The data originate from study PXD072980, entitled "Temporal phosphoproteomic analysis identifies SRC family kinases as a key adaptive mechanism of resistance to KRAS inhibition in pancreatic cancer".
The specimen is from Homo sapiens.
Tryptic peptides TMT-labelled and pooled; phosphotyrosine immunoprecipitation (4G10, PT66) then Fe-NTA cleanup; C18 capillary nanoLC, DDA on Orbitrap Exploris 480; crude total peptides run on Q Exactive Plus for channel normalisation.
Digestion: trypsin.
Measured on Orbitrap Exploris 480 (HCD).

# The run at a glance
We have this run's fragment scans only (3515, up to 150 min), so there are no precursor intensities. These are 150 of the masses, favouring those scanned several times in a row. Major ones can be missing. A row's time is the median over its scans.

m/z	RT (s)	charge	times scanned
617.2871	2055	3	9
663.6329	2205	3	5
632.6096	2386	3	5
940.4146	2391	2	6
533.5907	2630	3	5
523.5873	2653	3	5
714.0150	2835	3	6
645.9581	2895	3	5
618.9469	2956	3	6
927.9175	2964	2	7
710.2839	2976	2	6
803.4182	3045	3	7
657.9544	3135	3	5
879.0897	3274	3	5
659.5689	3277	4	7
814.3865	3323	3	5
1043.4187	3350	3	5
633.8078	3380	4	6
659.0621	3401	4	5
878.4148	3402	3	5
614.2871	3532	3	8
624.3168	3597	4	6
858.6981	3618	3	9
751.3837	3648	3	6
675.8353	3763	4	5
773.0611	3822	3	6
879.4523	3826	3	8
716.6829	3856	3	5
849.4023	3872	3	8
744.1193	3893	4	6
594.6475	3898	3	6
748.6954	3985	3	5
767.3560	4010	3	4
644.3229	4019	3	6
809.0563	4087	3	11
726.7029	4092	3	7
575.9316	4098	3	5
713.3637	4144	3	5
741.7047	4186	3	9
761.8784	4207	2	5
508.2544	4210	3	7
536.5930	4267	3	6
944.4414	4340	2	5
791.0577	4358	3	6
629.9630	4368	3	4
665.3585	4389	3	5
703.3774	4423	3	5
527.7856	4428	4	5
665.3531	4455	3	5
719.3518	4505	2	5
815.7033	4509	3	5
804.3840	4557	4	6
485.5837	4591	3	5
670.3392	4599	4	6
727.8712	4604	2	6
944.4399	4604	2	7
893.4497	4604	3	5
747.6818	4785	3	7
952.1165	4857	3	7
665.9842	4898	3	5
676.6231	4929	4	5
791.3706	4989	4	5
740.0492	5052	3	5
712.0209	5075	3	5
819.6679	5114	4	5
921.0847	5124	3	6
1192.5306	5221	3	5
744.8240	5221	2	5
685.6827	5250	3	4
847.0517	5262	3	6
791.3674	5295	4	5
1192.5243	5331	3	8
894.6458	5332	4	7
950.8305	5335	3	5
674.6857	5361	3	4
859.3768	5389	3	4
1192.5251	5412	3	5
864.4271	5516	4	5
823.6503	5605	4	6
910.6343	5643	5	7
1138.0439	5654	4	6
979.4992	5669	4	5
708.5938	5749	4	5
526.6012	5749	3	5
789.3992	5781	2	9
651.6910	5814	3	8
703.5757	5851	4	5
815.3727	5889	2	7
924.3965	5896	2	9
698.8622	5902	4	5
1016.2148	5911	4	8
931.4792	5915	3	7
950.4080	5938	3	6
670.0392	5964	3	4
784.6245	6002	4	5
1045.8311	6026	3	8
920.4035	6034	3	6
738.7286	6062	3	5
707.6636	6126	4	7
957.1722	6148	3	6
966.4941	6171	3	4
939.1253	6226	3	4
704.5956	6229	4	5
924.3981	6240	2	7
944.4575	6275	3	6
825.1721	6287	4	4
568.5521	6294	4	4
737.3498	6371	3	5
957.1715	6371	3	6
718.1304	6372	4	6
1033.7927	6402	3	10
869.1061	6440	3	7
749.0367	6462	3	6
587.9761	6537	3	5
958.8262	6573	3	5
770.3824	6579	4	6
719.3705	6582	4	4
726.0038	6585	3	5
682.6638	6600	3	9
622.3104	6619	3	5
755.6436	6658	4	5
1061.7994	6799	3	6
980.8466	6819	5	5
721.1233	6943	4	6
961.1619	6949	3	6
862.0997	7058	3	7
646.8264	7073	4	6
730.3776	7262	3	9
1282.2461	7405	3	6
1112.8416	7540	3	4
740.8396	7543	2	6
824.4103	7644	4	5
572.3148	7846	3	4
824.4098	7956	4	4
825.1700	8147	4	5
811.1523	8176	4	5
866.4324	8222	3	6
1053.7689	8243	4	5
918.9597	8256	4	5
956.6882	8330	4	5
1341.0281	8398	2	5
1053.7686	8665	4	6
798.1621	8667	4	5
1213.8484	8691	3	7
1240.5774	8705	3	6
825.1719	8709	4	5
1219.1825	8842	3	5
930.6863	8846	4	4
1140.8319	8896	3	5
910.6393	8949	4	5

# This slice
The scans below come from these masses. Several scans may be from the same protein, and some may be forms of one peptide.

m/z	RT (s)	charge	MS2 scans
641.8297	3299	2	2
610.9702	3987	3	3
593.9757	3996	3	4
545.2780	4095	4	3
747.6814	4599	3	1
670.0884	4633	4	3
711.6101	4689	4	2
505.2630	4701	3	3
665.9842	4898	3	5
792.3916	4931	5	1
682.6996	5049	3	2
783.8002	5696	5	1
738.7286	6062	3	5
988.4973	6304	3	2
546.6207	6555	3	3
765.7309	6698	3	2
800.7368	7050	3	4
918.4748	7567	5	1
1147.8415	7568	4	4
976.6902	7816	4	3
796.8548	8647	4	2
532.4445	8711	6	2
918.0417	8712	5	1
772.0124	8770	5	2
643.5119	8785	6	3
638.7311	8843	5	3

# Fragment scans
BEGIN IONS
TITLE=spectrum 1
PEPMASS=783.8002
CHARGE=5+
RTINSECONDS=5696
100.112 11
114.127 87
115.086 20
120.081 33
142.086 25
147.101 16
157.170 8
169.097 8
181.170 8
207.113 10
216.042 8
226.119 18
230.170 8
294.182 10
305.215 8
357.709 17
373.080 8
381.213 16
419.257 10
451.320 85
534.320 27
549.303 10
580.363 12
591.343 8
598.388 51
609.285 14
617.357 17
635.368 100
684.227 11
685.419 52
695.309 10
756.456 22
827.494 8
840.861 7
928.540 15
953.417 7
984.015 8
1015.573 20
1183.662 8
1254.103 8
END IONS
Peptide candidates:
- (+304.21)-TQTPPVSPAPQPTEERLPSSPVY(+79.97)EDAASFK(+304.21)	0.65
- (+304.21)-TQTPPVSPAPQPTEERLPSS(+79.97)PVYEDAASFK(+304.21)	0.15
- anything else	0.20
From: Src substrate cortactin (CTTN, Q14247), if the peptide is right
What each peak is (top candidate): 120.081 (immonium F) | 169.097 (int. PA) | 216.042 (immonium Y(ph)) | 226.119 (int. PQ) | 294.182 (int. PPV) | 305.215 (whole tag) | 373.080 (int. Y(+79.97)E) | 381.213 (int. PPVS) | 451.320 (y(1)) | 534.320 (b(2)) | 549.303 (int. PPVSPA) | 598.388 (y(2)) | 617.357 (b(3)-H2O) | 635.368 (b(3)) | 684.227 (int. PVY(+79.97)ED) | 685.419 (y(3)) | 756.456 (y(4)) | 827.494 (y(5)) | 928.540 (b(6)) | 1015.573 (b(7)) | 1183.662 (b(9)) | 1254.103 (y(19)(2+))

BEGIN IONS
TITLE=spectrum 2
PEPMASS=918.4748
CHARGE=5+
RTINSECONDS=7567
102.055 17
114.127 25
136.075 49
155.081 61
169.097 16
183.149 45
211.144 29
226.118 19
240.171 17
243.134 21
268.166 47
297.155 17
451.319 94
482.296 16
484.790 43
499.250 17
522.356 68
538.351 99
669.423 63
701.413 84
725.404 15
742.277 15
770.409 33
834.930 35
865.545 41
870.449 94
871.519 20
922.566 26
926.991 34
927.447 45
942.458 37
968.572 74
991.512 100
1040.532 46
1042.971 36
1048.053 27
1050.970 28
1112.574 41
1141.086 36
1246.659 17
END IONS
Peptide candidates:
- (+304.21)-K(+304.21)LDDQSEDEALELEGPLITPGSGSIY(+79.97)SSPGLYSK(+304.21)	0.85
- anything else	0.15
From: Fermitin family homolog 2 (FERMT2, Q96AC1)
What each peak is: 102.055 (immonium E) | 136.075 (immonium Y) | 155.081 (int. GP) | 183.149 (int. PL-CO) | 211.144 (int. PL) | 243.134 (int. LE) | 268.166 (int. GPL) | 451.319 (y(1)) | 484.790 (y(6)(2+)) | 499.250 (int. PGSGSI) | 538.351 (y(2)) | 701.413 (y(3)) | 770.409 (b(8)(2+)) | 834.930 (b(9)(2+)) | 870.449 (b(10)(2+)) | 871.519 (y(5)) | 926.991 (b(11)(2+)) | 942.458 (y(15)(2+)) | 968.572 (y(6)) | 991.512 (b(12)(2+)) | 1048.053 (b(13)(2+)) | 1112.574 (b(14)(2+)) | 1141.086 (b(15)(2+))

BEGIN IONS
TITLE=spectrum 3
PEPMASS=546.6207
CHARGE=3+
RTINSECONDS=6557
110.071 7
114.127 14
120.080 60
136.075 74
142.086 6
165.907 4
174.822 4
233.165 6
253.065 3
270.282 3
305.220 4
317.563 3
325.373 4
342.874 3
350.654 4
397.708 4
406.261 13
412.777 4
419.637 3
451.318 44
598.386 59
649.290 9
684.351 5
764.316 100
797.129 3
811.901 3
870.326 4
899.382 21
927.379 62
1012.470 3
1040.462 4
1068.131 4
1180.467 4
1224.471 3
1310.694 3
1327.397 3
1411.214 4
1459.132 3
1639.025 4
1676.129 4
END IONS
Peptide candidates:
- (+304.21)-TY(+79.97)DYLFK(+304.21)	0.99
From: Ras-related protein Rab-8A (RAB8A, P61006) (or a close relative)
What each peak is: 120.080 (immonium F) | 136.075 (immonium Y) | 406.261 (b(1)) | 451.318 (y(1)) | 598.386 (y(2)) | 649.290 (b(2)) | 764.316 (b(3)) | 899.382 (a(4)) | 927.379 (b(4)) | 1012.470 (a(5)) | 1040.462 (b(5))

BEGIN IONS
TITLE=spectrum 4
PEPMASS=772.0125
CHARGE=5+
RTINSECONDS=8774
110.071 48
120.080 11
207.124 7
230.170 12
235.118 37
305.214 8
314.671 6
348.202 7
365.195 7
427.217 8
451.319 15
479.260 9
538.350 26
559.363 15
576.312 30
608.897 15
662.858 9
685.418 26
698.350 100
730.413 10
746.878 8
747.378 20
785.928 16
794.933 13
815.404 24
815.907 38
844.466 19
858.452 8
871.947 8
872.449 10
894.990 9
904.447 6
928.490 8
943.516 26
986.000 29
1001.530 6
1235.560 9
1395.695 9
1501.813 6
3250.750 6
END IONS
Peptide candidates:
- (+304.21)-HGETFTFRDPHLLDPTVEY(+79.97)VK(+304.21)FSK(+304.21)	0.99
From: Breast cancer anti-estrogen resistance protein 3 (BCAR3, O75815)
What each peak is: 110.071 (immonium H) | 120.080 (immonium F) | 207.124 (int. PH-CO) | 235.118 (int. PH) | 305.214 (whole tag) | 314.671 (b(3)(2+)) | 348.202 (int. PHL) | 365.195 (b(4)(2+)) | 427.217 (int. LDPT) | 451.319 (y(1)) | 479.260 (int. HLLD) | 538.350 (y(2)) | 559.363 (y(4)(2+)) | 576.312 (int. PHLLD) | 608.897 (y(5)(2+)) | 685.418 (y(3)) | 698.350 (b(9)(2+)) | 730.413 (y(6)(2+)) | 746.878 (b(10)(2+)) | 785.928 (y(7)-H2O(2+)) | 794.933 (y(7)(2+)) | 815.404 (b(11)(2+)) | 815.907 (b(11)(2+) M+1) | 844.466 (y(8)(2+)) | 871.947 (b(12)(2+)) | 872.449 (b(12)(2+) M+1) | 894.990 (y(9)(2+)) | 904.447 (int. EY(+79.97)VK(+304.21)) | 928.490 (b(13)(2+)) | 943.516 (y(10)(2+)) | 986.000 (b(14)(2+)) | 1395.695 (b(9))

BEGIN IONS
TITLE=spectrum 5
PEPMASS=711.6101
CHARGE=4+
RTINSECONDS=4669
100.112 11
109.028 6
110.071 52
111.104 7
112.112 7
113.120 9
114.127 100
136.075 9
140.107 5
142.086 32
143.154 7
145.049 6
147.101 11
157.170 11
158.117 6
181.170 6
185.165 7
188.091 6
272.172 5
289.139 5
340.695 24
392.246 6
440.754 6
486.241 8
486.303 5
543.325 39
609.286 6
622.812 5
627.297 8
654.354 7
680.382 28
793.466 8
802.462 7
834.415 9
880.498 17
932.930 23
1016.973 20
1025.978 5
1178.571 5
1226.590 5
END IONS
Peptide candidates:
- (+304.21)-SPLAEHRPDAY(+79.97)QDVSIHGTLPR	0.90
From: Breast cancer anti-estrogen resistance protein 3 (BCAR3, O75815)
What each peak is: 110.071 (immonium H) | 136.075 (immonium Y) | 272.172 (y(2)) | 340.695 (y(6)(2+)) | 392.246 (b(1)) | 440.754 (y(8)(2+)) | 486.303 (y(4)) | 543.325 (y(5)) | 654.354 (b(9)(2+)) | 680.382 (y(6)) | 793.466 (y(7)) | 802.462 (b(5)) | 880.498 (y(8)) | 932.930 (b(13)(2+)) | 1016.973 (b(15)-H2O(2+)) | 1025.978 (b(15)(2+)) | 1226.590 (y(21)(2+))

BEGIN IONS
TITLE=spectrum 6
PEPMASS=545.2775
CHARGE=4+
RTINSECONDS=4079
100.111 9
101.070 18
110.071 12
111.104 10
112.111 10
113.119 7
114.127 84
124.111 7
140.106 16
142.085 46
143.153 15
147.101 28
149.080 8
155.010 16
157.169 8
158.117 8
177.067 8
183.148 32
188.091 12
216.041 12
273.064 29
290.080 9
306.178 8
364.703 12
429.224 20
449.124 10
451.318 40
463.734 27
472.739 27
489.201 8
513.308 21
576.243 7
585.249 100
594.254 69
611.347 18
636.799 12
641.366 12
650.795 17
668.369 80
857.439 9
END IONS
Peptide candidates:
- (+304.21)-AHQSESY(+79.97)LPIGC(+57.02)K(+304.21)	0.98
From: Breast cancer anti-estrogen resistance protein 3 (BCAR3, O75815)
What each peak is: 101.070 (immonium Q) | 110.071 (immonium H) | 216.041 (immonium Y(ph)) | 306.178 (y(2)(2+)) | 364.703 (b(4)(2+)) | 429.224 (b(5)(2+)) | 451.318 (y(1)) | 463.734 (b(6)-H2O(2+)) | 472.739 (b(6)(2+)) | 513.308 (b(2)) | 585.249 (b(7)-H2O(2+)) | 594.254 (b(7)(2+)) | 611.347 (y(2)) | 641.366 (b(3)) | 650.795 (b(8)(2+)) | 668.369 (y(3)) | 857.439 (b(5))

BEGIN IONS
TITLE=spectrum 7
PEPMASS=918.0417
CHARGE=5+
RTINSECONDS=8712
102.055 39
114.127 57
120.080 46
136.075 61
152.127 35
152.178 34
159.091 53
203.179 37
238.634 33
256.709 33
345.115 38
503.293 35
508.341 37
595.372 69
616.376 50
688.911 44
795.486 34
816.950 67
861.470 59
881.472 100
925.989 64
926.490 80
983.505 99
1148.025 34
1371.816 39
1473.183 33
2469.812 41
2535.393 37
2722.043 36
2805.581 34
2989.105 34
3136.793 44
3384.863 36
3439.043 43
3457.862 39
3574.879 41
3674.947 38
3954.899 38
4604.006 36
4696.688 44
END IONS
Peptide candidates:
- (+304.21)-LHK(+304.21)TEDGGWEWS(+79.97)DDEFDEESEEGK(+304.21)AAISQLR	0.90
From: Serine/threonine-protein kinase OSR1 (OXSR1, O95747)
What each peak is: 102.055 (immonium E) | 120.080 (immonium F) | 159.091 (immonium W) | 503.293 (y(4)) | 616.376 (y(5)) | 688.911 (y(10)(2+)) | 816.950 (b(9)(2+)) | 861.470 (y(13)(2+)) | 881.472 (b(10)(2+)) | 925.989 (y(14)(2+)) | 926.490 (y(14)(2+) M+1) | 983.505 (y(15)(2+))

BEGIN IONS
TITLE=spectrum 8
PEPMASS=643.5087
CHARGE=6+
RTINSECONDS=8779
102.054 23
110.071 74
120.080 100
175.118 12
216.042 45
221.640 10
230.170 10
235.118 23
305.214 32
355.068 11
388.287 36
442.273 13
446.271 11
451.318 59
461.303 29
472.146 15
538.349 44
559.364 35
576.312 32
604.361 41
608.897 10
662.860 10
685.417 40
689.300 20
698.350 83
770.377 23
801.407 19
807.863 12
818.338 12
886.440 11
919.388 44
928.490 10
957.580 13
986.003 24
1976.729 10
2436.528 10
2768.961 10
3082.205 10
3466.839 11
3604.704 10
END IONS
Same neutral mass as scan 4, in a different charge state and at about the same time. Shared peaks include scan 4's b(9)(2+), b(13)(2+), b(14)(2+), y(1), y(2), y(3), y(4)(2+) and y(5)(2+).
Peptide candidates:
- (+304.21)-HGETFTFRDPHLLDPTVEY(+79.97)VK(+304.21)FSK(+304.21)	0.60
- (+304.21)-HGETFTFRDPHLLDPT(+79.97)VEYVK(+304.21)FSK(+304.21)	0.30
From: Breast cancer anti-estrogen resistance protein 3 (BCAR3, O75815)
What each peak is (top candidate): 102.054 (immonium E) | 110.071 (immonium H) | 120.080 (immonium F) | 216.042 (immonium Y(ph)) | 221.640 (b(1)(2+)) | 235.118 (int. PH) | 305.214 (whole tag) | 442.273 (b(1)) | 451.318 (y(1)) | 472.146 (int. VEY(+79.97)) | 538.349 (y(2)) | 559.364 (y(4)(2+)) | 576.312 (int. PHLLD) | 608.897 (y(5)(2+)) | 685.417 (y(3)) | 698.350 (b(9)(2+)) | 928.490 (b(13)(2+)) | 986.003 (b(14)(2+))

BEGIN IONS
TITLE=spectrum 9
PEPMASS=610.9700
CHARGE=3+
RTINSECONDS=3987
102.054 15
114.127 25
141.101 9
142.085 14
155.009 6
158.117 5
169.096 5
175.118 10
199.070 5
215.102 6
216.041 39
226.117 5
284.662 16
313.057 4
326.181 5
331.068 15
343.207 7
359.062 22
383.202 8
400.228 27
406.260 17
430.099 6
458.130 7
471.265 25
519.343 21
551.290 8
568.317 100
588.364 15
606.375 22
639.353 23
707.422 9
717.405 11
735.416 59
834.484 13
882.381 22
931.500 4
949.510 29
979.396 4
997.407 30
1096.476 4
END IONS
Peptide candidates:
- (+304.21)-TLSEVDY(+79.97)APAGPAR	0.99
From: Phosphatidylinositol 3,4,5-trisphosphate 5-phosphatase 2 (INPPL1, O15357)
What each peak is: 102.054 (immonium E) | 141.101 (int. AP-CO) | 169.096 (int. AP) | 175.118 (y(1)) | 215.102 (int. VD) | 216.041 (immonium Y(ph)) | 226.117 (int. PAG) | 284.662 (y(6)(2+)) | 326.181 (y(3)-NH3) | 331.068 (int. DY(+79.97)-CO) | 343.207 (y(3)) | 359.062 (int. DY(+79.97)) | 383.202 (y(4)-NH3) | 400.228 (y(4)) | 406.260 (b(1)) | 430.099 (int. DY(+79.97)A) | 458.130 (int. VDY(+79.97)) | 471.265 (y(5)) | 519.343 (b(2)) | 551.290 (y(6)-NH3) | 568.317 (y(6)) | 588.364 (b(3)-H2O) | 606.375 (b(3)) | 639.353 (y(7)) | 707.422 (a(4)) | 717.405 (b(4)-H2O) | 735.416 (b(4)) | 834.484 (b(5)) | 882.381 (y(8)) | 931.500 (b(6)-H2O) | 949.510 (b(6)) | 979.396 (y(9)-H2O) | 997.407 (y(9)) | 1096.476 (y(10))

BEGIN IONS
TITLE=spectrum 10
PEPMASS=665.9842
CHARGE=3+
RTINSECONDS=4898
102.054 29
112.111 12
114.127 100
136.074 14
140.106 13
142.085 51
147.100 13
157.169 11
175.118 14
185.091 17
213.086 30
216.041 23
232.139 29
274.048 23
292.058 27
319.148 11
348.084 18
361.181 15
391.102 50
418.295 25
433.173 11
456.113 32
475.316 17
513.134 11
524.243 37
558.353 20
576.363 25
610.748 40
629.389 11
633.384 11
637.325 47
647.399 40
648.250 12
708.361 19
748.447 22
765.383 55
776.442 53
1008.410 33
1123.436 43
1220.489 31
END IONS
Peptide candidates:
- (+304.21)-IGTAEPDY(+79.97)GALYEGR	0.99
From: 1-phosphatidylinositol 4,5-bisphosphate phosphodiesterase gamma-1 (PLCG1, P19174)
What each peak is: 102.054 (immonium E) | 136.074 (immonium Y) | 175.118 (y(1)) | 185.091 (int. PD-CO) | 213.086 (int. PD) | 216.041 (immonium Y(ph)) | 232.139 (y(2)) | 361.181 (y(3)) | 418.295 (b(1)) | 456.113 (int. PDY(+79.97)) | 475.316 (b(2)) | 513.134 (int. PDY(+79.97)G) | 524.243 (y(4)) | 558.353 (b(3)-H2O) | 576.363 (b(3)) | 610.748 (y(10)(2+)) | 629.389 (b(4)-H2O) | 637.325 (y(5)) | 647.399 (b(4)) | 708.361 (y(6)) | 748.447 (a(5)) | 765.383 (y(7)) | 776.442 (b(5)) | 1008.410 (y(8)) | 1123.436 (y(9)) | 1220.489 (y(10))

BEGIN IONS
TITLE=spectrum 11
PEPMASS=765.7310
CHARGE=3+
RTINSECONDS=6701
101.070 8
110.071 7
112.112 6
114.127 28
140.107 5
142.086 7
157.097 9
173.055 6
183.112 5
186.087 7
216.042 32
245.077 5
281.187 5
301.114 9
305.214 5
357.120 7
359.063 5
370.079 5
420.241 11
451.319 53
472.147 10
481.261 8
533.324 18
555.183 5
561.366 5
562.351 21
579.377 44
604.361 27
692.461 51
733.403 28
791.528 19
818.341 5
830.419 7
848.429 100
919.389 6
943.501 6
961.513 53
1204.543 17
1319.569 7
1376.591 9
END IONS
Peptide candidates:
- (+304.21)-DLAEDLY(+79.97)DGQVLQK(+304.21)	0.99
From: Alpha-parvin (PARVA, Q9NVD7)
What each peak is: 101.070 (immonium Q) | 173.055 (int. DG) | 186.087 (int. GQ) | 216.042 (immonium Y(ph)) | 245.077 (int. ED) | 301.114 (int. DGQ) | 305.214 (whole tag) | 357.120 (int. LY(+79.97)) | 359.063 (int. Y(+79.97)D) | 420.241 (b(1)) | 451.319 (y(1)) | 472.147 (int. DLY(+79.97)) | 533.324 (b(2)) | 561.366 (y(2)-H2O) | 562.351 (y(2)-NH3) | 579.377 (y(2)) | 604.361 (b(3)) | 692.461 (y(3)) | 733.403 (b(4)) | 791.528 (y(4)) | 830.419 (b(5)-H2O) | 848.429 (b(5)) | 943.501 (b(6)-H2O) | 961.513 (b(6)) | 1204.543 (b(7)) | 1319.569 (b(8)) | 1376.591 (b(9))

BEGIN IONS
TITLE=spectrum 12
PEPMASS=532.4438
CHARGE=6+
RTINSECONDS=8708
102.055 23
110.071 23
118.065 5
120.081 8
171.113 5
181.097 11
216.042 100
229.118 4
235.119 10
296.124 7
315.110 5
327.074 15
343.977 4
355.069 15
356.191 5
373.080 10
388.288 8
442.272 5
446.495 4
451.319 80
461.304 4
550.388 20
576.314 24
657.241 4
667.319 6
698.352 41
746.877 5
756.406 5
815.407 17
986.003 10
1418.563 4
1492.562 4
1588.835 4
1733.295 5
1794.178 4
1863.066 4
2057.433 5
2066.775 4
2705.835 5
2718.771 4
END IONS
Compared with scan 4, the neutral mass is about 666.41 Da lighter. Shared peaks include scan 4's b(9)(2+), b(10)(2+), b(11)(2+), b(14)(2+) and y(1).
Peptide candidates:
- (+304.21)-HGETFTFRDPHLLDPTVEY(+79.97)VK(+304.21)	0.85
- (+304.21)-HGETFTFRDPHLLDPT(+79.97)VEYVK(+304.21)	0.05
From: Breast cancer anti-estrogen resistance protein 3 (BCAR3, O75815)
What each peak is (top candidate): 102.055 (immonium E) | 110.071 (immonium H) | 120.081 (immonium F) | 216.042 (immonium Y(ph)) | 229.118 (int. LD) | 235.119 (int. PH) | 355.069 (int. EY(+79.97)-H2O) | 356.191 (b(4)-H2O(2+)) | 373.080 (int. EY(+79.97)) | 442.272 (b(1)) | 451.319 (y(1)) | 550.388 (y(2)) | 576.314 (int. PHLLD) | 698.352 (b(9)(2+)) | 746.877 (b(10)(2+)) | 815.407 (b(11)(2+)) | 986.003 (b(14)(2+))

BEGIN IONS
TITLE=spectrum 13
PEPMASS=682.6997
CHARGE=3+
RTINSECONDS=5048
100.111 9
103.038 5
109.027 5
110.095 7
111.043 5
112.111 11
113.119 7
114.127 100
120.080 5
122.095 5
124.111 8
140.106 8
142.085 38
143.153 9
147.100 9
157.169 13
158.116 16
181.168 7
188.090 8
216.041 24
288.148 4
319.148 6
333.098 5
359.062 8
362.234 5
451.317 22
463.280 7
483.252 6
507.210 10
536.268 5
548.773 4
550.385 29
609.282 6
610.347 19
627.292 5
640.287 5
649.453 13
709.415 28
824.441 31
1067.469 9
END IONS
Peptide candidates:
- (+304.21)-GTFVDY(+79.97)QTTVVK(+304.21)	0.98
From: Talin-2 (TLN2, Q9Y4G6)
What each peak is: 120.080 (immonium F) | 216.041 (immonium Y(ph)) | 362.234 (b(1)) | 451.317 (y(1)) | 463.280 (b(2)) | 550.385 (y(2)) | 610.347 (b(3)) | 649.453 (y(3)) | 709.415 (b(4)) | 824.441 (b(5)) | 1067.469 (b(6))

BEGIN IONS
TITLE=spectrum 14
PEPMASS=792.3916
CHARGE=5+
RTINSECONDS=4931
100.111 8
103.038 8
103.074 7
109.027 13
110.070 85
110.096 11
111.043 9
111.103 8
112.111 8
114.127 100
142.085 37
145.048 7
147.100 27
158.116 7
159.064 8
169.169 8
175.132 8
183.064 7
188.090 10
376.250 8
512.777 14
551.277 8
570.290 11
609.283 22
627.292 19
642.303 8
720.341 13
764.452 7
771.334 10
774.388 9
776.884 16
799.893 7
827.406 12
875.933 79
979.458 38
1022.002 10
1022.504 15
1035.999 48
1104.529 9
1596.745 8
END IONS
Peptide candidates:
- (+304.21)-ALY(+79.97)LQQRPEDETELHPTLNADDQEC(+57.02)K(+304.21)R	0.90
From: Serine-protein kinase ATM (ATM, Q13315)
What each peak is: 110.070 (immonium H) | 376.250 (b(1)) | 512.777 (y(5)(2+)) | 570.290 (y(6)(2+)) | 720.341 (y(9)(2+)) | 776.884 (y(10)(2+)) | 799.893 (b(10)(2+)) | 827.406 (y(11)(2+)) | 875.933 (y(12)(2+)) | 979.458 (b(13)(2+)) | 1035.999 (b(14)(2+)) | 1104.529 (b(15)(2+))

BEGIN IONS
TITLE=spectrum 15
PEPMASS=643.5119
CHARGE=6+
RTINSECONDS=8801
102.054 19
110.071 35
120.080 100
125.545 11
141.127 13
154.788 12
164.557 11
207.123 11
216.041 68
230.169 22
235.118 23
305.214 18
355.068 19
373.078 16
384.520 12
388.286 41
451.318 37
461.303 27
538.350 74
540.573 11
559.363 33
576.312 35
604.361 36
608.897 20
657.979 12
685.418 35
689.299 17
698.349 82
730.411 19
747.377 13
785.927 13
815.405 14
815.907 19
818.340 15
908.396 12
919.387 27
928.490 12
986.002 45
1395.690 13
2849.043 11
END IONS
The same neutral mass as scan 4, at another charge and at about the same time. Shared peaks include scan 4's b(13)(2+), b(14)(2+), y(1), y(2), y(3), y(4)(2+), y(5)(2+) and y(6)(2+).
Peptide candidates:
- (+304.21)-HGETFTFRDPHLLDPTVEY(+79.97)VK(+304.21)FSK(+304.21)	0.75
- (+304.21)-HGETFTFRDPHLLDPT(+79.97)VEYVK(+304.21)FSK(+304.21)	0.10
From: Breast cancer anti-estrogen resistance protein 3 (BCAR3, O75815)
What each peak is (top candidate): 102.054 (immonium E) | 110.071 (immonium H) | 120.080 (immonium F) | 207.123 (int. PH-CO) | 216.041 (immonium Y(ph)) | 235.118 (int. PH) | 305.214 (whole tag) | 355.068 (int. EY(+79.97)-H2O) | 373.078 (int. EY(+79.97)) | 451.318 (y(1)) | 538.350 (y(2)) | 559.363 (y(4)(2+)) | 576.312 (int. PHLLD) | 608.897 (y(5)(2+)) | 685.418 (y(3)) | 698.349 (b(9)(2+)) | 730.411 (y(6)(2+)) | 785.927 (y(7)-H2O(2+)) | 815.405 (b(11)(2+)) | 815.907 (b(11)(2+) M+1) | 928.490 (b(13)(2+)) | 986.002 (b(14)(2+)) | 1395.690 (b(9))

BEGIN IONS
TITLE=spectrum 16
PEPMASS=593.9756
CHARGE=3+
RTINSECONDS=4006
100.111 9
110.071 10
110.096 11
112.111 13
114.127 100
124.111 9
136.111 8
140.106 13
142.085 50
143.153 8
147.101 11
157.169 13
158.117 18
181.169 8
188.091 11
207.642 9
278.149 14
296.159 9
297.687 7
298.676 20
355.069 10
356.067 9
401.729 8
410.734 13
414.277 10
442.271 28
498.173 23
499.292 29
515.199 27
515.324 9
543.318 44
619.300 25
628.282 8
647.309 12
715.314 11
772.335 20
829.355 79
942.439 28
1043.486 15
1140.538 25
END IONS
Peptide candidates:
- (+304.21)-HTPPTIGGSLPY(+79.97)R	0.99
From: Abl interactor 2 (ABI2, Q9NYB9)
What each peak is: 110.071 (immonium H) | 278.149 (int. TPP-H2O) | 296.159 (int. TPP) | 410.734 (b(5)-H2O(2+)) | 414.277 (a(1)) | 442.271 (b(1)) | 498.173 (y(3)-NH3) | 515.199 (y(3)) | 515.324 (a(2)) | 543.318 (b(2)) | 619.300 (y(11)(2+)) | 628.282 (y(4)) | 715.314 (y(5)) | 772.335 (y(6)) | 829.355 (y(7)) | 942.439 (y(8)) | 1043.486 (y(9)) | 1140.538 (y(10))

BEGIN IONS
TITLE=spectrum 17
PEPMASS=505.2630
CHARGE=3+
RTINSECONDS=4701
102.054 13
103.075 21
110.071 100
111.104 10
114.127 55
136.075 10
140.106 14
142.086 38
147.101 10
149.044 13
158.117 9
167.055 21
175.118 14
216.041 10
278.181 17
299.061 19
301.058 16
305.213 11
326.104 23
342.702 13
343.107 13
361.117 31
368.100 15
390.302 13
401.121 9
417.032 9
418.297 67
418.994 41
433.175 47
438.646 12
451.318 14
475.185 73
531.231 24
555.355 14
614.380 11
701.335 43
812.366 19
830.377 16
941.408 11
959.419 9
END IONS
Peptide candidates:
- (+304.21)-LHEEGIIY(+79.97)R	0.99
From: Valine--tRNA ligase (VARS1, P26640)
What each peak is: 102.054 (immonium E) | 110.071 (immonium H) | 136.075 (immonium Y) | 175.118 (y(1)) | 216.041 (immonium Y(ph)) | 278.181 (b(2)(2+)) | 305.213 (whole tag) | 342.702 (b(3)(2+)) | 390.302 (a(1)) | 401.121 (y(2)-NH3) | 418.297 (b(1)) | 531.231 (y(3)) | 555.355 (b(2)) | 701.335 (y(5)) | 812.366 (y(6)-H2O) | 830.377 (y(6)) | 941.408 (y(7)-H2O) | 959.419 (y(7))

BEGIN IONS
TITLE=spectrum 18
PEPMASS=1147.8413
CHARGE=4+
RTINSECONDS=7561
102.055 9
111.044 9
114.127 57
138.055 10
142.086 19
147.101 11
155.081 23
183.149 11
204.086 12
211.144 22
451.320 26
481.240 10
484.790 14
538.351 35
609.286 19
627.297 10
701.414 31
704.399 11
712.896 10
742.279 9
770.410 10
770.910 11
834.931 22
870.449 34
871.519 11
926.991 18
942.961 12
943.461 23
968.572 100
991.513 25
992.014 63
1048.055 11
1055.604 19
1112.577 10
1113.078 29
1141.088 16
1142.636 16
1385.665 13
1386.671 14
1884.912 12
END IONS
The same neutral mass as scan 2, at another charge and at about the same time. Recurring here: scan 2's b(14)(2+), b(15)(2+), y(1), y(2), y(3), y(5), y(6) and y(6)(2+).
Peptide candidates:
- (+304.21)-K(+304.21)LDDQSEDEALELEGPLITPGSGSIY(+79.97)SSPGLYSK(+304.21)	0.98
From: Fermitin family homolog 2 (FERMT2, Q96AC1)
What each peak is: 102.055 (immonium E) | 155.081 (int. GP) | 183.149 (int. PL-CO) | 211.144 (int. PL) | 451.320 (y(1)) | 484.790 (y(6)(2+)) | 538.351 (y(2)) | 701.414 (y(3)) | 712.896 (b(7)(2+)) | 770.410 (b(8)(2+)) | 770.910 (b(8)(2+) M+1) | 834.931 (b(9)(2+)) | 870.449 (b(10)(2+)) | 871.519 (y(5)) | 926.991 (b(11)(2+)) | 968.572 (y(6)) | 991.513 (b(12)(2+)) | 1048.055 (b(13)(2+)) | 1055.604 (y(7)) | 1112.577 (b(14)(2+)) | 1141.088 (b(15)(2+)) | 1142.636 (y(8)) | 1385.665 (y(9)) | 1386.671 (y(9) M+1)

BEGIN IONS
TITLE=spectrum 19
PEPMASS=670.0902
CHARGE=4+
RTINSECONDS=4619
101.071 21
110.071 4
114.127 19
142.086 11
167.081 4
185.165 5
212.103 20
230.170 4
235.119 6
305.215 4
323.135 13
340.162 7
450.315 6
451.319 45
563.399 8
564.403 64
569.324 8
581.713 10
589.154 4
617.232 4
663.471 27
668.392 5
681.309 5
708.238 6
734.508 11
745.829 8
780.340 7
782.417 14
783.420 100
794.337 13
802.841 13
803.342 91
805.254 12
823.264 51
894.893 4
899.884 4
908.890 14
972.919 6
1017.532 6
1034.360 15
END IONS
Peptide candidates:
- (+304.21)-TGSYIYEEFM(+15.99)PTDGTDVK(+304.21)	0.40
- (+304.21)-C(+57.02)EEC(+57.02)GRAFSQSSTLTAHK(+304.21)	0.15
- anything else	0.45
From: Inositol hexakisphosphate and diphosphoinositol-pentakisphosphate kinase 1 (PPIP5K1, Q6PFW1) (or a close relative), if the peptide is right
What each peak is (top candidate): 305.215 (whole tag) | 451.319 (y(1))

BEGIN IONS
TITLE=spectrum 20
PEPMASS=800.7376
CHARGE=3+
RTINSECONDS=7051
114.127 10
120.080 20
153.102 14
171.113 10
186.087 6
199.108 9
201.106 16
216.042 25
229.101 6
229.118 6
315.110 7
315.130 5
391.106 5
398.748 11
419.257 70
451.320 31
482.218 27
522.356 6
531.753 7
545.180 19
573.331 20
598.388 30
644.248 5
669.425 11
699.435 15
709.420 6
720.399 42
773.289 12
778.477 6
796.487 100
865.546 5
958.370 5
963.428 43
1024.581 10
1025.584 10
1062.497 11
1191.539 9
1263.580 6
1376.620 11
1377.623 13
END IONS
Peptide candidates:
- (+304.21)-NPGFY(+79.97)VEANPMPTFK(+304.21)	0.99
From: 1-phosphatidylinositol 4,5-bisphosphate phosphodiesterase gamma-1 (PLCG1, P19174)
What each peak is: 120.080 (immonium F) | 171.113 (int. PT-CO) | 186.087 (int. AN) | 199.108 (int. PT) | 201.106 (int. PM-CO) | 216.042 (immonium Y(ph)) | 229.101 (int. PM) | 229.118 (int. VE) | 315.130 (int. EAN) | 391.106 (int. FY(+79.97)) | 398.748 (y(4)(2+)) | 419.257 (b(1)) | 451.320 (y(1)) | 545.180 (int. PGFY(+79.97)) | 573.331 (b(3)) | 598.388 (y(2)) | 644.248 (int. PGFY(+79.97)V) | 699.435 (y(3)) | 720.399 (b(4)) | 773.289 (int. PGFY(+79.97)VE) | 778.477 (y(4)-H2O) | 796.487 (y(4)) | 963.428 (b(5)) | 1024.581 (y(6)) | 1025.584 (y(6) M+1) | 1062.497 (b(6)) | 1191.539 (b(7)) | 1376.620 (b(9)) | 1377.623 (b(9) M+1)

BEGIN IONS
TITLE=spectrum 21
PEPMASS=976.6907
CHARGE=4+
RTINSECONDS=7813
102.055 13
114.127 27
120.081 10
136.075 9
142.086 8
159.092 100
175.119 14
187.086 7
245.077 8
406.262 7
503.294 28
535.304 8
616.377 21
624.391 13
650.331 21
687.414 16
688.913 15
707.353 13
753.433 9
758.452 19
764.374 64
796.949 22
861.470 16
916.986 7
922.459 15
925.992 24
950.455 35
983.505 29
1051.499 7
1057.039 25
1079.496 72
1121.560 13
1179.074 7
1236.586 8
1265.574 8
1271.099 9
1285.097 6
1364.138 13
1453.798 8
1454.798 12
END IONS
Relative to scan 7, the neutral mass is about 682.44 Da lighter. Recurring here: that scan's y(4), y(5), y(10)(2+), y(13)(2+), y(14)(2+) and y(15)(2+).
Peptide candidates:
- (+304.21)-TEDGGWEWS(+79.97)DDEFDEESEEGK(+304.21)AAISQLR	0.99
From: Serine/threonine-protein kinase OSR1 (OXSR1, O95747)
What each peak is: 102.055 (immonium E) | 120.081 (immonium F) | 159.092 (immonium W) | 175.119 (y(1)) | 245.077 (int. ED) | 406.262 (b(1)) | 503.294 (y(4)) | 535.304 (b(2)) | 616.377 (y(5)) | 624.391 (y(9)(2+)) | 650.331 (b(3)) | 687.414 (y(6)) | 688.913 (y(10)(2+)) | 707.353 (b(4)) | 753.433 (y(11)(2+)) | 758.452 (y(7)) | 764.374 (b(5)) | 796.949 (y(12)(2+)) | 861.470 (y(13)(2+)) | 916.986 (y(14)-H2O(2+)) | 922.459 (a(6)) | 925.992 (y(14)(2+)) | 950.455 (b(6)) | 983.505 (y(15)(2+)) | 1051.499 (a(7)) | 1057.039 (y(16)(2+)) | 1079.496 (b(7)) | 1121.560 (y(17)(2+)) | 1179.074 (y(18)(2+)) | 1236.586 (y(19)(2+)) | 1265.574 (b(8)) | 1271.099 (y(20)-H3PO4(2+)) | 1364.138 (y(21)-H3PO4(2+))

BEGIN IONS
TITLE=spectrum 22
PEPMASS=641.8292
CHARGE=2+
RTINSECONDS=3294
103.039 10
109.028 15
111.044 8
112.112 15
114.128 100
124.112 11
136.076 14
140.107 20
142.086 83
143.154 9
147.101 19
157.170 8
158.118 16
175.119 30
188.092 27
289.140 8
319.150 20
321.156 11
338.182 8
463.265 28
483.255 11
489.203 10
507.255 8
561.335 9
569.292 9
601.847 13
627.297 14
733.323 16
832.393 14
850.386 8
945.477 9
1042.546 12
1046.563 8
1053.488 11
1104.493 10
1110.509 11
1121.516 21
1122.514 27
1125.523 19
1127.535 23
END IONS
Peptide candidates:
- (+304.21)-QGY(+79.97)VIYR	0.99
From: Large ribosomal subunit protein eL15 (RPL15, P61313)
What each peak is: 136.076 (immonium Y) | 175.119 (y(1)) | 321.156 (y(2)-NH3) | 338.182 (y(2)) | 733.323 (b(3)) | 832.393 (b(4)) | 850.386 (y(6)) | 945.477 (b(5))

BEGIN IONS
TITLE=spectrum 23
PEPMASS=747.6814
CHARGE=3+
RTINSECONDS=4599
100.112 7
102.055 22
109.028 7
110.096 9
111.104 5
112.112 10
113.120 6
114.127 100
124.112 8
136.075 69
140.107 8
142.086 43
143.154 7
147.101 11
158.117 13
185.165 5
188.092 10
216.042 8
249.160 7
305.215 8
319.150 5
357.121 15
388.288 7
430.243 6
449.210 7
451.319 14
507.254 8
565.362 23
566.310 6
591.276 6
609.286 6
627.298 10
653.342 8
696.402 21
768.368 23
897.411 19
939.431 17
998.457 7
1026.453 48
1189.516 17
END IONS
Peptide candidates:
- (+304.21)-SSSSDEEYIY(+79.97)MNK(+304.21)	0.99
From: Actin filament-associated protein 1-like 2 (AFAP1L2, Q8N4X5)
What each peak is: 102.055 (immonium E) | 136.075 (immonium Y) | 216.042 (immonium Y(ph)) | 305.215 (whole tag) | 357.121 (int. IY(+79.97)) | 451.319 (y(1)) | 565.362 (y(2)) | 566.310 (b(3)) | 653.342 (b(4)) | 696.402 (y(3)) | 768.368 (b(5)) | 897.411 (b(6)) | 939.431 (y(4)) | 998.457 (a(7)) | 1026.453 (b(7)) | 1189.516 (b(8))

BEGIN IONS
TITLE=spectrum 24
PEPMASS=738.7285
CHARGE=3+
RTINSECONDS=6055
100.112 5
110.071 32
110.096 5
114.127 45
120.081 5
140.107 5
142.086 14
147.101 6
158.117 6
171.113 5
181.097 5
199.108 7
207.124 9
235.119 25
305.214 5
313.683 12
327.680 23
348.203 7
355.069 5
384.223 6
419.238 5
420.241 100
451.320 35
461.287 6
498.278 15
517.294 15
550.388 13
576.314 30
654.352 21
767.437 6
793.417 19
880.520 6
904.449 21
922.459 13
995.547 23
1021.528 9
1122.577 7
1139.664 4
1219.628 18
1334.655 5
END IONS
Against scan 12, the neutral mass is about 975.46 Da lighter. The peaks in common include that scan's y(1) and y(2). Moved by the same mass, divided by the ion's charge: scan 12's b(11)(2+) to 327.680 (b(3)(2+) here), b(14)(2+) to 498.278 (b(6)(2+) here).
Peptide candidates:
- (+304.21)-DPHLLDPTVEY(+79.97)VK(+304.21)	0.99
From: Breast cancer anti-estrogen resistance protein 3 (BCAR3, O75815)
What each peak is: 110.071 (immonium H) | 171.113 (int. PT-CO) | 181.097 (int. PT-H2O) | 199.108 (int. PT) | 207.124 (int. PH-CO) | 235.119 (int. PH) | 305.214 (whole tag) | 327.680 (b(3)(2+)) | 348.203 (int. PHL) | 384.223 (b(4)(2+)) | 420.241 (b(1)) | 451.320 (y(1)) | 461.287 (int. PHLL) | 498.278 (b(6)(2+)) | 517.294 (b(2)) | 550.388 (y(2)) | 576.314 (int. PHLLD) | 654.352 (b(3)) | 767.437 (b(4)) | 793.417 (y(3)) | 880.520 (b(5)) | 904.449 (y(4)-H2O) | 922.459 (y(4)) | 995.547 (b(6)) | 1021.528 (y(5)) | 1122.577 (y(6)) | 1219.628 (y(7)) | 1334.655 (y(8))

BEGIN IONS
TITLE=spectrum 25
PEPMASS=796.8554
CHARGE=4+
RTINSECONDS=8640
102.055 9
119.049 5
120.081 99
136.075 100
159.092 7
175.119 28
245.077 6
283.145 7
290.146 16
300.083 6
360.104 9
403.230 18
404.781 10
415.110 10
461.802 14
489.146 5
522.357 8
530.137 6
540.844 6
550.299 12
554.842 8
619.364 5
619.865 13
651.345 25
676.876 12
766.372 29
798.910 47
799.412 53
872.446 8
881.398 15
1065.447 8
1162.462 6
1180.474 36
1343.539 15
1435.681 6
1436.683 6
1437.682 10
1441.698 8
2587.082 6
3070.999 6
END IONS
Peptide candidates:
- (+304.21)-AK(+304.21)NWEDEDFYDS(+79.97)DDDTFLDR	0.98
From: Kanadaptin (SLC4A1AP, Q9BWU0)
What each peak is: 102.055 (immonium E) | 120.081 (immonium F) | 136.075 (immonium Y) | 159.092 (immonium W) | 175.119 (y(1)) | 245.077 (int. ED) | 290.146 (y(2)) | 360.104 (int. DED) | 403.230 (y(3)) | 404.781 (b(2)(2+)) | 461.802 (b(3)(2+)) | 489.146 (int. EDED) | 550.299 (y(4)) | 554.842 (b(4)(2+)) | 619.364 (b(5)(2+)) | 651.345 (y(5)) | 676.876 (b(6)(2+)) | 766.372 (y(6)) | 798.910 (b(8)(2+)) | 799.412 (b(8)(2+) M+1) | 872.446 (b(9)(2+)) | 881.398 (y(7)) | 1065.447 (y(9)-H3PO4) | 1180.474 (y(10)-H3PO4) | 1343.539 (y(11)-H3PO4)

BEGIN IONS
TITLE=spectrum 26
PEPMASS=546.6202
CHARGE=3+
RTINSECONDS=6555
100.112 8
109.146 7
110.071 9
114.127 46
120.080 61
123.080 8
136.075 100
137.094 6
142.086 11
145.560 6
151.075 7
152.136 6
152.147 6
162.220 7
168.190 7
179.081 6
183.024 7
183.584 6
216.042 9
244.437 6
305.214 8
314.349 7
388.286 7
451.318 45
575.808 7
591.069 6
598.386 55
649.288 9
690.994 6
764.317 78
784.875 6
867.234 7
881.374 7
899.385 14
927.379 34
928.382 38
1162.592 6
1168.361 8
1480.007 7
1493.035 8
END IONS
Same precursor as scan 3 and at about the same time. Shared peaks include scan 3's b(2), b(3), b(4), y(1) and y(2).
Peptide candidates:
- (+304.21)-TY(+79.97)DYLFK(+304.21)	0.99
From: Ras-related protein Rab-8A (RAB8A, P61006) (or a close relative)
What each peak is: 120.080 (immonium F) | 136.075 (immonium Y) | 216.042 (immonium Y(ph)) | 305.214 (whole tag) | 451.318 (y(1)) | 598.386 (y(2)) | 649.288 (b(2)) | 764.317 (b(3)) | 899.385 (a(4)) | 927.379 (b(4)) | 928.382 (b(4) M+1)

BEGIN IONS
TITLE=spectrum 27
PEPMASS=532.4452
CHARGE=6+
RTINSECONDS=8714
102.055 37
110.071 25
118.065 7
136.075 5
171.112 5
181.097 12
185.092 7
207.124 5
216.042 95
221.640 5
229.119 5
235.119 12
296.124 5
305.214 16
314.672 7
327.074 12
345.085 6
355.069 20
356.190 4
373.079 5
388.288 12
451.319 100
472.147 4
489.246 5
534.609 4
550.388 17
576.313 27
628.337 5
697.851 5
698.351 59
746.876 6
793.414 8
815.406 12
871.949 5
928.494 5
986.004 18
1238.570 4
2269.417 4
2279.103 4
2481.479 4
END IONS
Same precursor as scan 12 and at about the same time. Shared peaks include scan 12's b(9)(2+), b(10)(2+), b(11)(2+), b(14)(2+), y(1) and y(2).
Peptide candidates:
- (+304.21)-HGETFTFRDPHLLDPTVEY(+79.97)VK(+304.21)	0.99
From: Breast cancer anti-estrogen resistance protein 3 (BCAR3, O75815)
What each peak is: 102.055 (immonium E) | 110.071 (immonium H) | 136.075 (immonium Y) | 207.124 (int. PH-CO) | 216.042 (immonium Y(ph)) | 221.640 (b(1)(2+)) | 229.119 (int. LD) | 235.119 (int. PH) | 305.214 (whole tag) | 314.672 (b(3)(2+)) | 345.085 (int. EY(+79.97)-CO) | 355.069 (int. EY(+79.97)-H2O) | 356.190 (b(4)-H2O(2+)) | 373.079 (int. EY(+79.97)) | 451.319 (y(1)) | 472.147 (int. VEY(+79.97)) | 550.388 (y(2)) | 576.313 (int. PHLLD) | 628.337 (b(3)) | 698.351 (b(9)(2+)) | 746.876 (b(10)(2+)) | 793.414 (y(3)) | 815.406 (b(11)(2+)) | 871.949 (b(12)(2+)) | 928.494 (b(13)(2+)) | 986.004 (b(14)(2+))

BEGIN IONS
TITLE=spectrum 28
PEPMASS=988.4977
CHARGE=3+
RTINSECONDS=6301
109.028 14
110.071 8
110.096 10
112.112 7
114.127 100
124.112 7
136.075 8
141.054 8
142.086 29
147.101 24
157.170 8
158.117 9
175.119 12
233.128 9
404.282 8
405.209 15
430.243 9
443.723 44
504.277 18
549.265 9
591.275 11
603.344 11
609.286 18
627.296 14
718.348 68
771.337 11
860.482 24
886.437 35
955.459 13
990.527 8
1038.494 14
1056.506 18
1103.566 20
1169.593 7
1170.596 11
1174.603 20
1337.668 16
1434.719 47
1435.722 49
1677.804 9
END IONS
Peptide candidates:
- (+304.21)-VY(+79.97)APASTLVDQPYANEGTVVVTER	0.99
From: Desmoglein-2 (DSG2, Q14126)
What each peak is: 136.075 (immonium Y) | 175.119 (y(1)) | 404.282 (b(1)) | 405.209 (y(3)) | 504.277 (y(4)) | 603.344 (y(5)) | 718.348 (b(3)) | 860.482 (y(8)) | 886.437 (b(5)) | 955.459 (b(6)-H2O) | 1056.506 (b(7)-H2O) | 1103.566 (y(10)) | 1169.593 (b(8)-H2O) | 1170.596 (b(8)-H2O M+1) | 1174.603 (y(11)) | 1337.668 (y(12)) | 1434.719 (y(13)) | 1435.722 (y(13) M+1) | 1677.804 (y(15))

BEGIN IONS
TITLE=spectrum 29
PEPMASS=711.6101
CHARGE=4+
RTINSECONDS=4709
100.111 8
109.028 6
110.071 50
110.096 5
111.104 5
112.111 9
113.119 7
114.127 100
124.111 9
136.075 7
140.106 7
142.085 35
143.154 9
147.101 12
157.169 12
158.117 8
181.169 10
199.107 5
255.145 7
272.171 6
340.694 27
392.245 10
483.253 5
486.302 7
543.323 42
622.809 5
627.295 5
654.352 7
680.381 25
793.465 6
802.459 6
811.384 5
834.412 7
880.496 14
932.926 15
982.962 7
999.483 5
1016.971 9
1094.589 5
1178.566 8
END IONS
The same precursor as scan 5. The peaks in common include that scan's b(13)(2+), y(2), y(4), y(5), y(6), y(6)(2+), y(7) and y(8).
Peptide candidates:
- (+304.21)-SPLAEHRPDAY(+79.97)QDVSIHGTLPR	0.99
From: Breast cancer anti-estrogen resistance protein 3 (BCAR3, O75815)
What each peak is: 110.071 (immonium H) | 136.075 (immonium Y) | 255.145 (y(2)-NH3) | 272.171 (y(2)) | 340.694 (y(6)(2+)) | 392.245 (b(1)) | 486.302 (y(4)) | 543.323 (y(5)) | 654.352 (b(9)(2+)) | 680.381 (y(6)) | 793.465 (y(7)) | 802.459 (b(5)) | 811.384 (b(11)(2+)) | 880.496 (y(8)) | 932.926 (b(13)(2+)) | 1016.971 (b(15)-H2O(2+)) | 1094.589 (y(10))

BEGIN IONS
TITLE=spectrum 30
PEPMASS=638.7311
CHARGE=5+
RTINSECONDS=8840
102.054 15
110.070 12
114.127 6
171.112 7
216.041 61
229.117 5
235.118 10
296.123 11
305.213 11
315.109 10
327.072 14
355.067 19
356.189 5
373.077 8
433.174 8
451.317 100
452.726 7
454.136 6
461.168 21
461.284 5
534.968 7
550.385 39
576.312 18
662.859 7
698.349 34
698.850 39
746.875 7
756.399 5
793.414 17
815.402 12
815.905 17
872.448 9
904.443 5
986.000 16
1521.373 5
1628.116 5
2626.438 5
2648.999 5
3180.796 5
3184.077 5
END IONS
The same neutral mass as scan 12, in a different charge state, but 2 min later. Recurring here: that scan's b(9)(2+), b(10)(2+), b(11)(2+), b(14)(2+), y(1) and y(2).
Peptide candidates:
- (+304.21)-HGETFTFRDPHLLDPTVEY(+79.97)VK(+304.21)	0.90
From: Breast cancer anti-estrogen resistance protein 3 (BCAR3, O75815)
What each peak is: 102.054 (immonium E) | 110.070 (immonium H) | 216.041 (immonium Y(ph)) | 229.117 (int. LD) | 235.118 (int. PH) | 305.213 (whole tag) | 355.067 (int. EY(+79.97)-H2O) | 356.189 (b(4)-H2O(2+)) | 373.077 (int. EY(+79.97)) | 451.317 (y(1)) | 452.726 (y(4)-H2O(2+)) | 461.284 (int. PHLL) | 550.385 (y(2)) | 576.312 (int. PHLLD) | 698.349 (b(9)(2+)) | 698.850 (b(9)(2+) M+1) | 746.875 (b(10)(2+)) | 793.414 (y(3)) | 815.402 (b(11)(2+)) | 815.905 (b(11)(2+) M+1) | 904.443 (y(4)-H2O) | 986.000 (b(14)(2+))

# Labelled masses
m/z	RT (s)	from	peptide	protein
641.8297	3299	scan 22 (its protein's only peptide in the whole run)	(+304.21)-QGY(+79.97)VIYR	RPL15 (rests on one peptide)
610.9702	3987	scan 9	(+304.21)-TLSEVDY(+79.97)APAGPAR	INPPL1
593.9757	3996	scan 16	(+304.21)-HTPPTIGGSLPY(+79.97)R	ABI2
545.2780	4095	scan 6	(+304.21)-AHQSESY(+79.97)LPIGC(+57.02)K(+304.21)	BCAR3
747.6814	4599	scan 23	(+304.21)-SSSSDEEYIY(+79.97)MNK(+304.21)	AFAP1L2
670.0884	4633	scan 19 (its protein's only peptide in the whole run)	(+304.21)-TGSYIYEEFM(+15.99)PTDGTDVK(+304.21) (only a guess)	PPIP5K1 (or a close relative), if the peptide is right (rests on one peptide)
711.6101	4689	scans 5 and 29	(+304.21)-SPLAEHRPDAY(+79.97)QDVSIHGTLPR	BCAR3
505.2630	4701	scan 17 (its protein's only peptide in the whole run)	(+304.21)-LHEEGIIY(+79.97)R	VARS1 (rests on one peptide)
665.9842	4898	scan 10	(+304.21)-IGTAEPDY(+79.97)GALYEGR	PLCG1
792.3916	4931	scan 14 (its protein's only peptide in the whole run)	(+304.21)-ALY(+79.97)LQQRPEDETELHPTLNADDQEC(+57.02)K(+304.21)R	ATM (rests on one peptide)
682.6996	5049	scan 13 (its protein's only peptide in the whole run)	(+304.21)-GTFVDY(+79.97)QTTVVK(+304.21)	TLN2 (rests on one peptide)
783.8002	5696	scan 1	(+304.21)-TQTPPVSPAPQPTEERLPSSPVY(+79.97)EDAASFK(+304.21) (uncertain)	CTTN, if the peptide is right
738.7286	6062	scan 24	(+304.21)-DPHLLDPTVEY(+79.97)VK(+304.21)	BCAR3
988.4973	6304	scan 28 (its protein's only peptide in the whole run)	(+304.21)-VY(+79.97)APASTLVDQPYANEGTVVVTER	DSG2 (rests on one peptide)
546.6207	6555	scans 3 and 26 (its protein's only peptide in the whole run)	(+304.21)-TY(+79.97)DYLFK(+304.21)	RAB8A (or a close relative) (rests on one peptide)
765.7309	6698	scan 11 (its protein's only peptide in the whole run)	(+304.21)-DLAEDLY(+79.97)DGQVLQK(+304.21)	PARVA (rests on one peptide)
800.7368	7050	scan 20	(+304.21)-NPGFY(+79.97)VEANPMPTFK(+304.21)	PLCG1
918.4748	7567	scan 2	(+304.21)-K(+304.21)LDDQSEDEALELEGPLITPGSGSIY(+79.97)SSPGLYSK(+304.21)	FERMT2
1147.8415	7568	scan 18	(+304.21)-K(+304.21)LDDQSEDEALELEGPLITPGSGSIY(+79.97)SSPGLYSK(+304.21)	FERMT2
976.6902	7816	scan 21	(+304.21)-TEDGGWEWS(+79.97)DDEFDEESEEGK(+304.21)AAISQLR	OXSR1
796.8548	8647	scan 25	(+304.21)-AK(+304.21)NWEDEDFYDS(+79.97)DDDTFLDR	SLC4A1AP
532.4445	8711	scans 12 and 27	(+304.21)-HGETFTFRDPHLLDPTVEY(+79.97)VK(+304.21)	BCAR3
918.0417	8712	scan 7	(+304.21)-LHK(+304.21)TEDGGWEWS(+79.97)DDEFDEESEEGK(+304.21)AAISQLR	OXSR1
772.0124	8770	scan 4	(+304.21)-HGETFTFRDPHLLDPTVEY(+79.97)VK(+304.21)FSK(+304.21)	BCAR3
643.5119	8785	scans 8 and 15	(+304.21)-HGETFTFRDPHLLDPTVEY(+79.97)VK(+304.21)FSK(+304.21) (site uncertain)	BCAR3
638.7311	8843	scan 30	(+304.21)-HGETFTFRDPHLLDPTVEY(+79.97)VK(+304.21)	BCAR3

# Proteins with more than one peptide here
- Scans 4, 5, 6, 8, 12, 15, 24, 27, 29 and 30: 5 peptides of Breast cancer anti-estrogen resistance protein 3 (BCAR3, O75815). These scans cover residues 32-53, 99-122 and 335-347 of its 825 residues.
- Scans 7 and 21: 2 peptides of Serine/threonine-protein kinase OSR1 (OXSR1, O95747). These scans cover residues 328-358 of its 527 residues.
- Scans 10 and 20: 2 peptides of 1-phosphatidylinositol 4,5-bisphosphate phosphodiesterase gamma-1 (PLCG1, P19174). These scans cover residues 764-793 of its 1290 residues.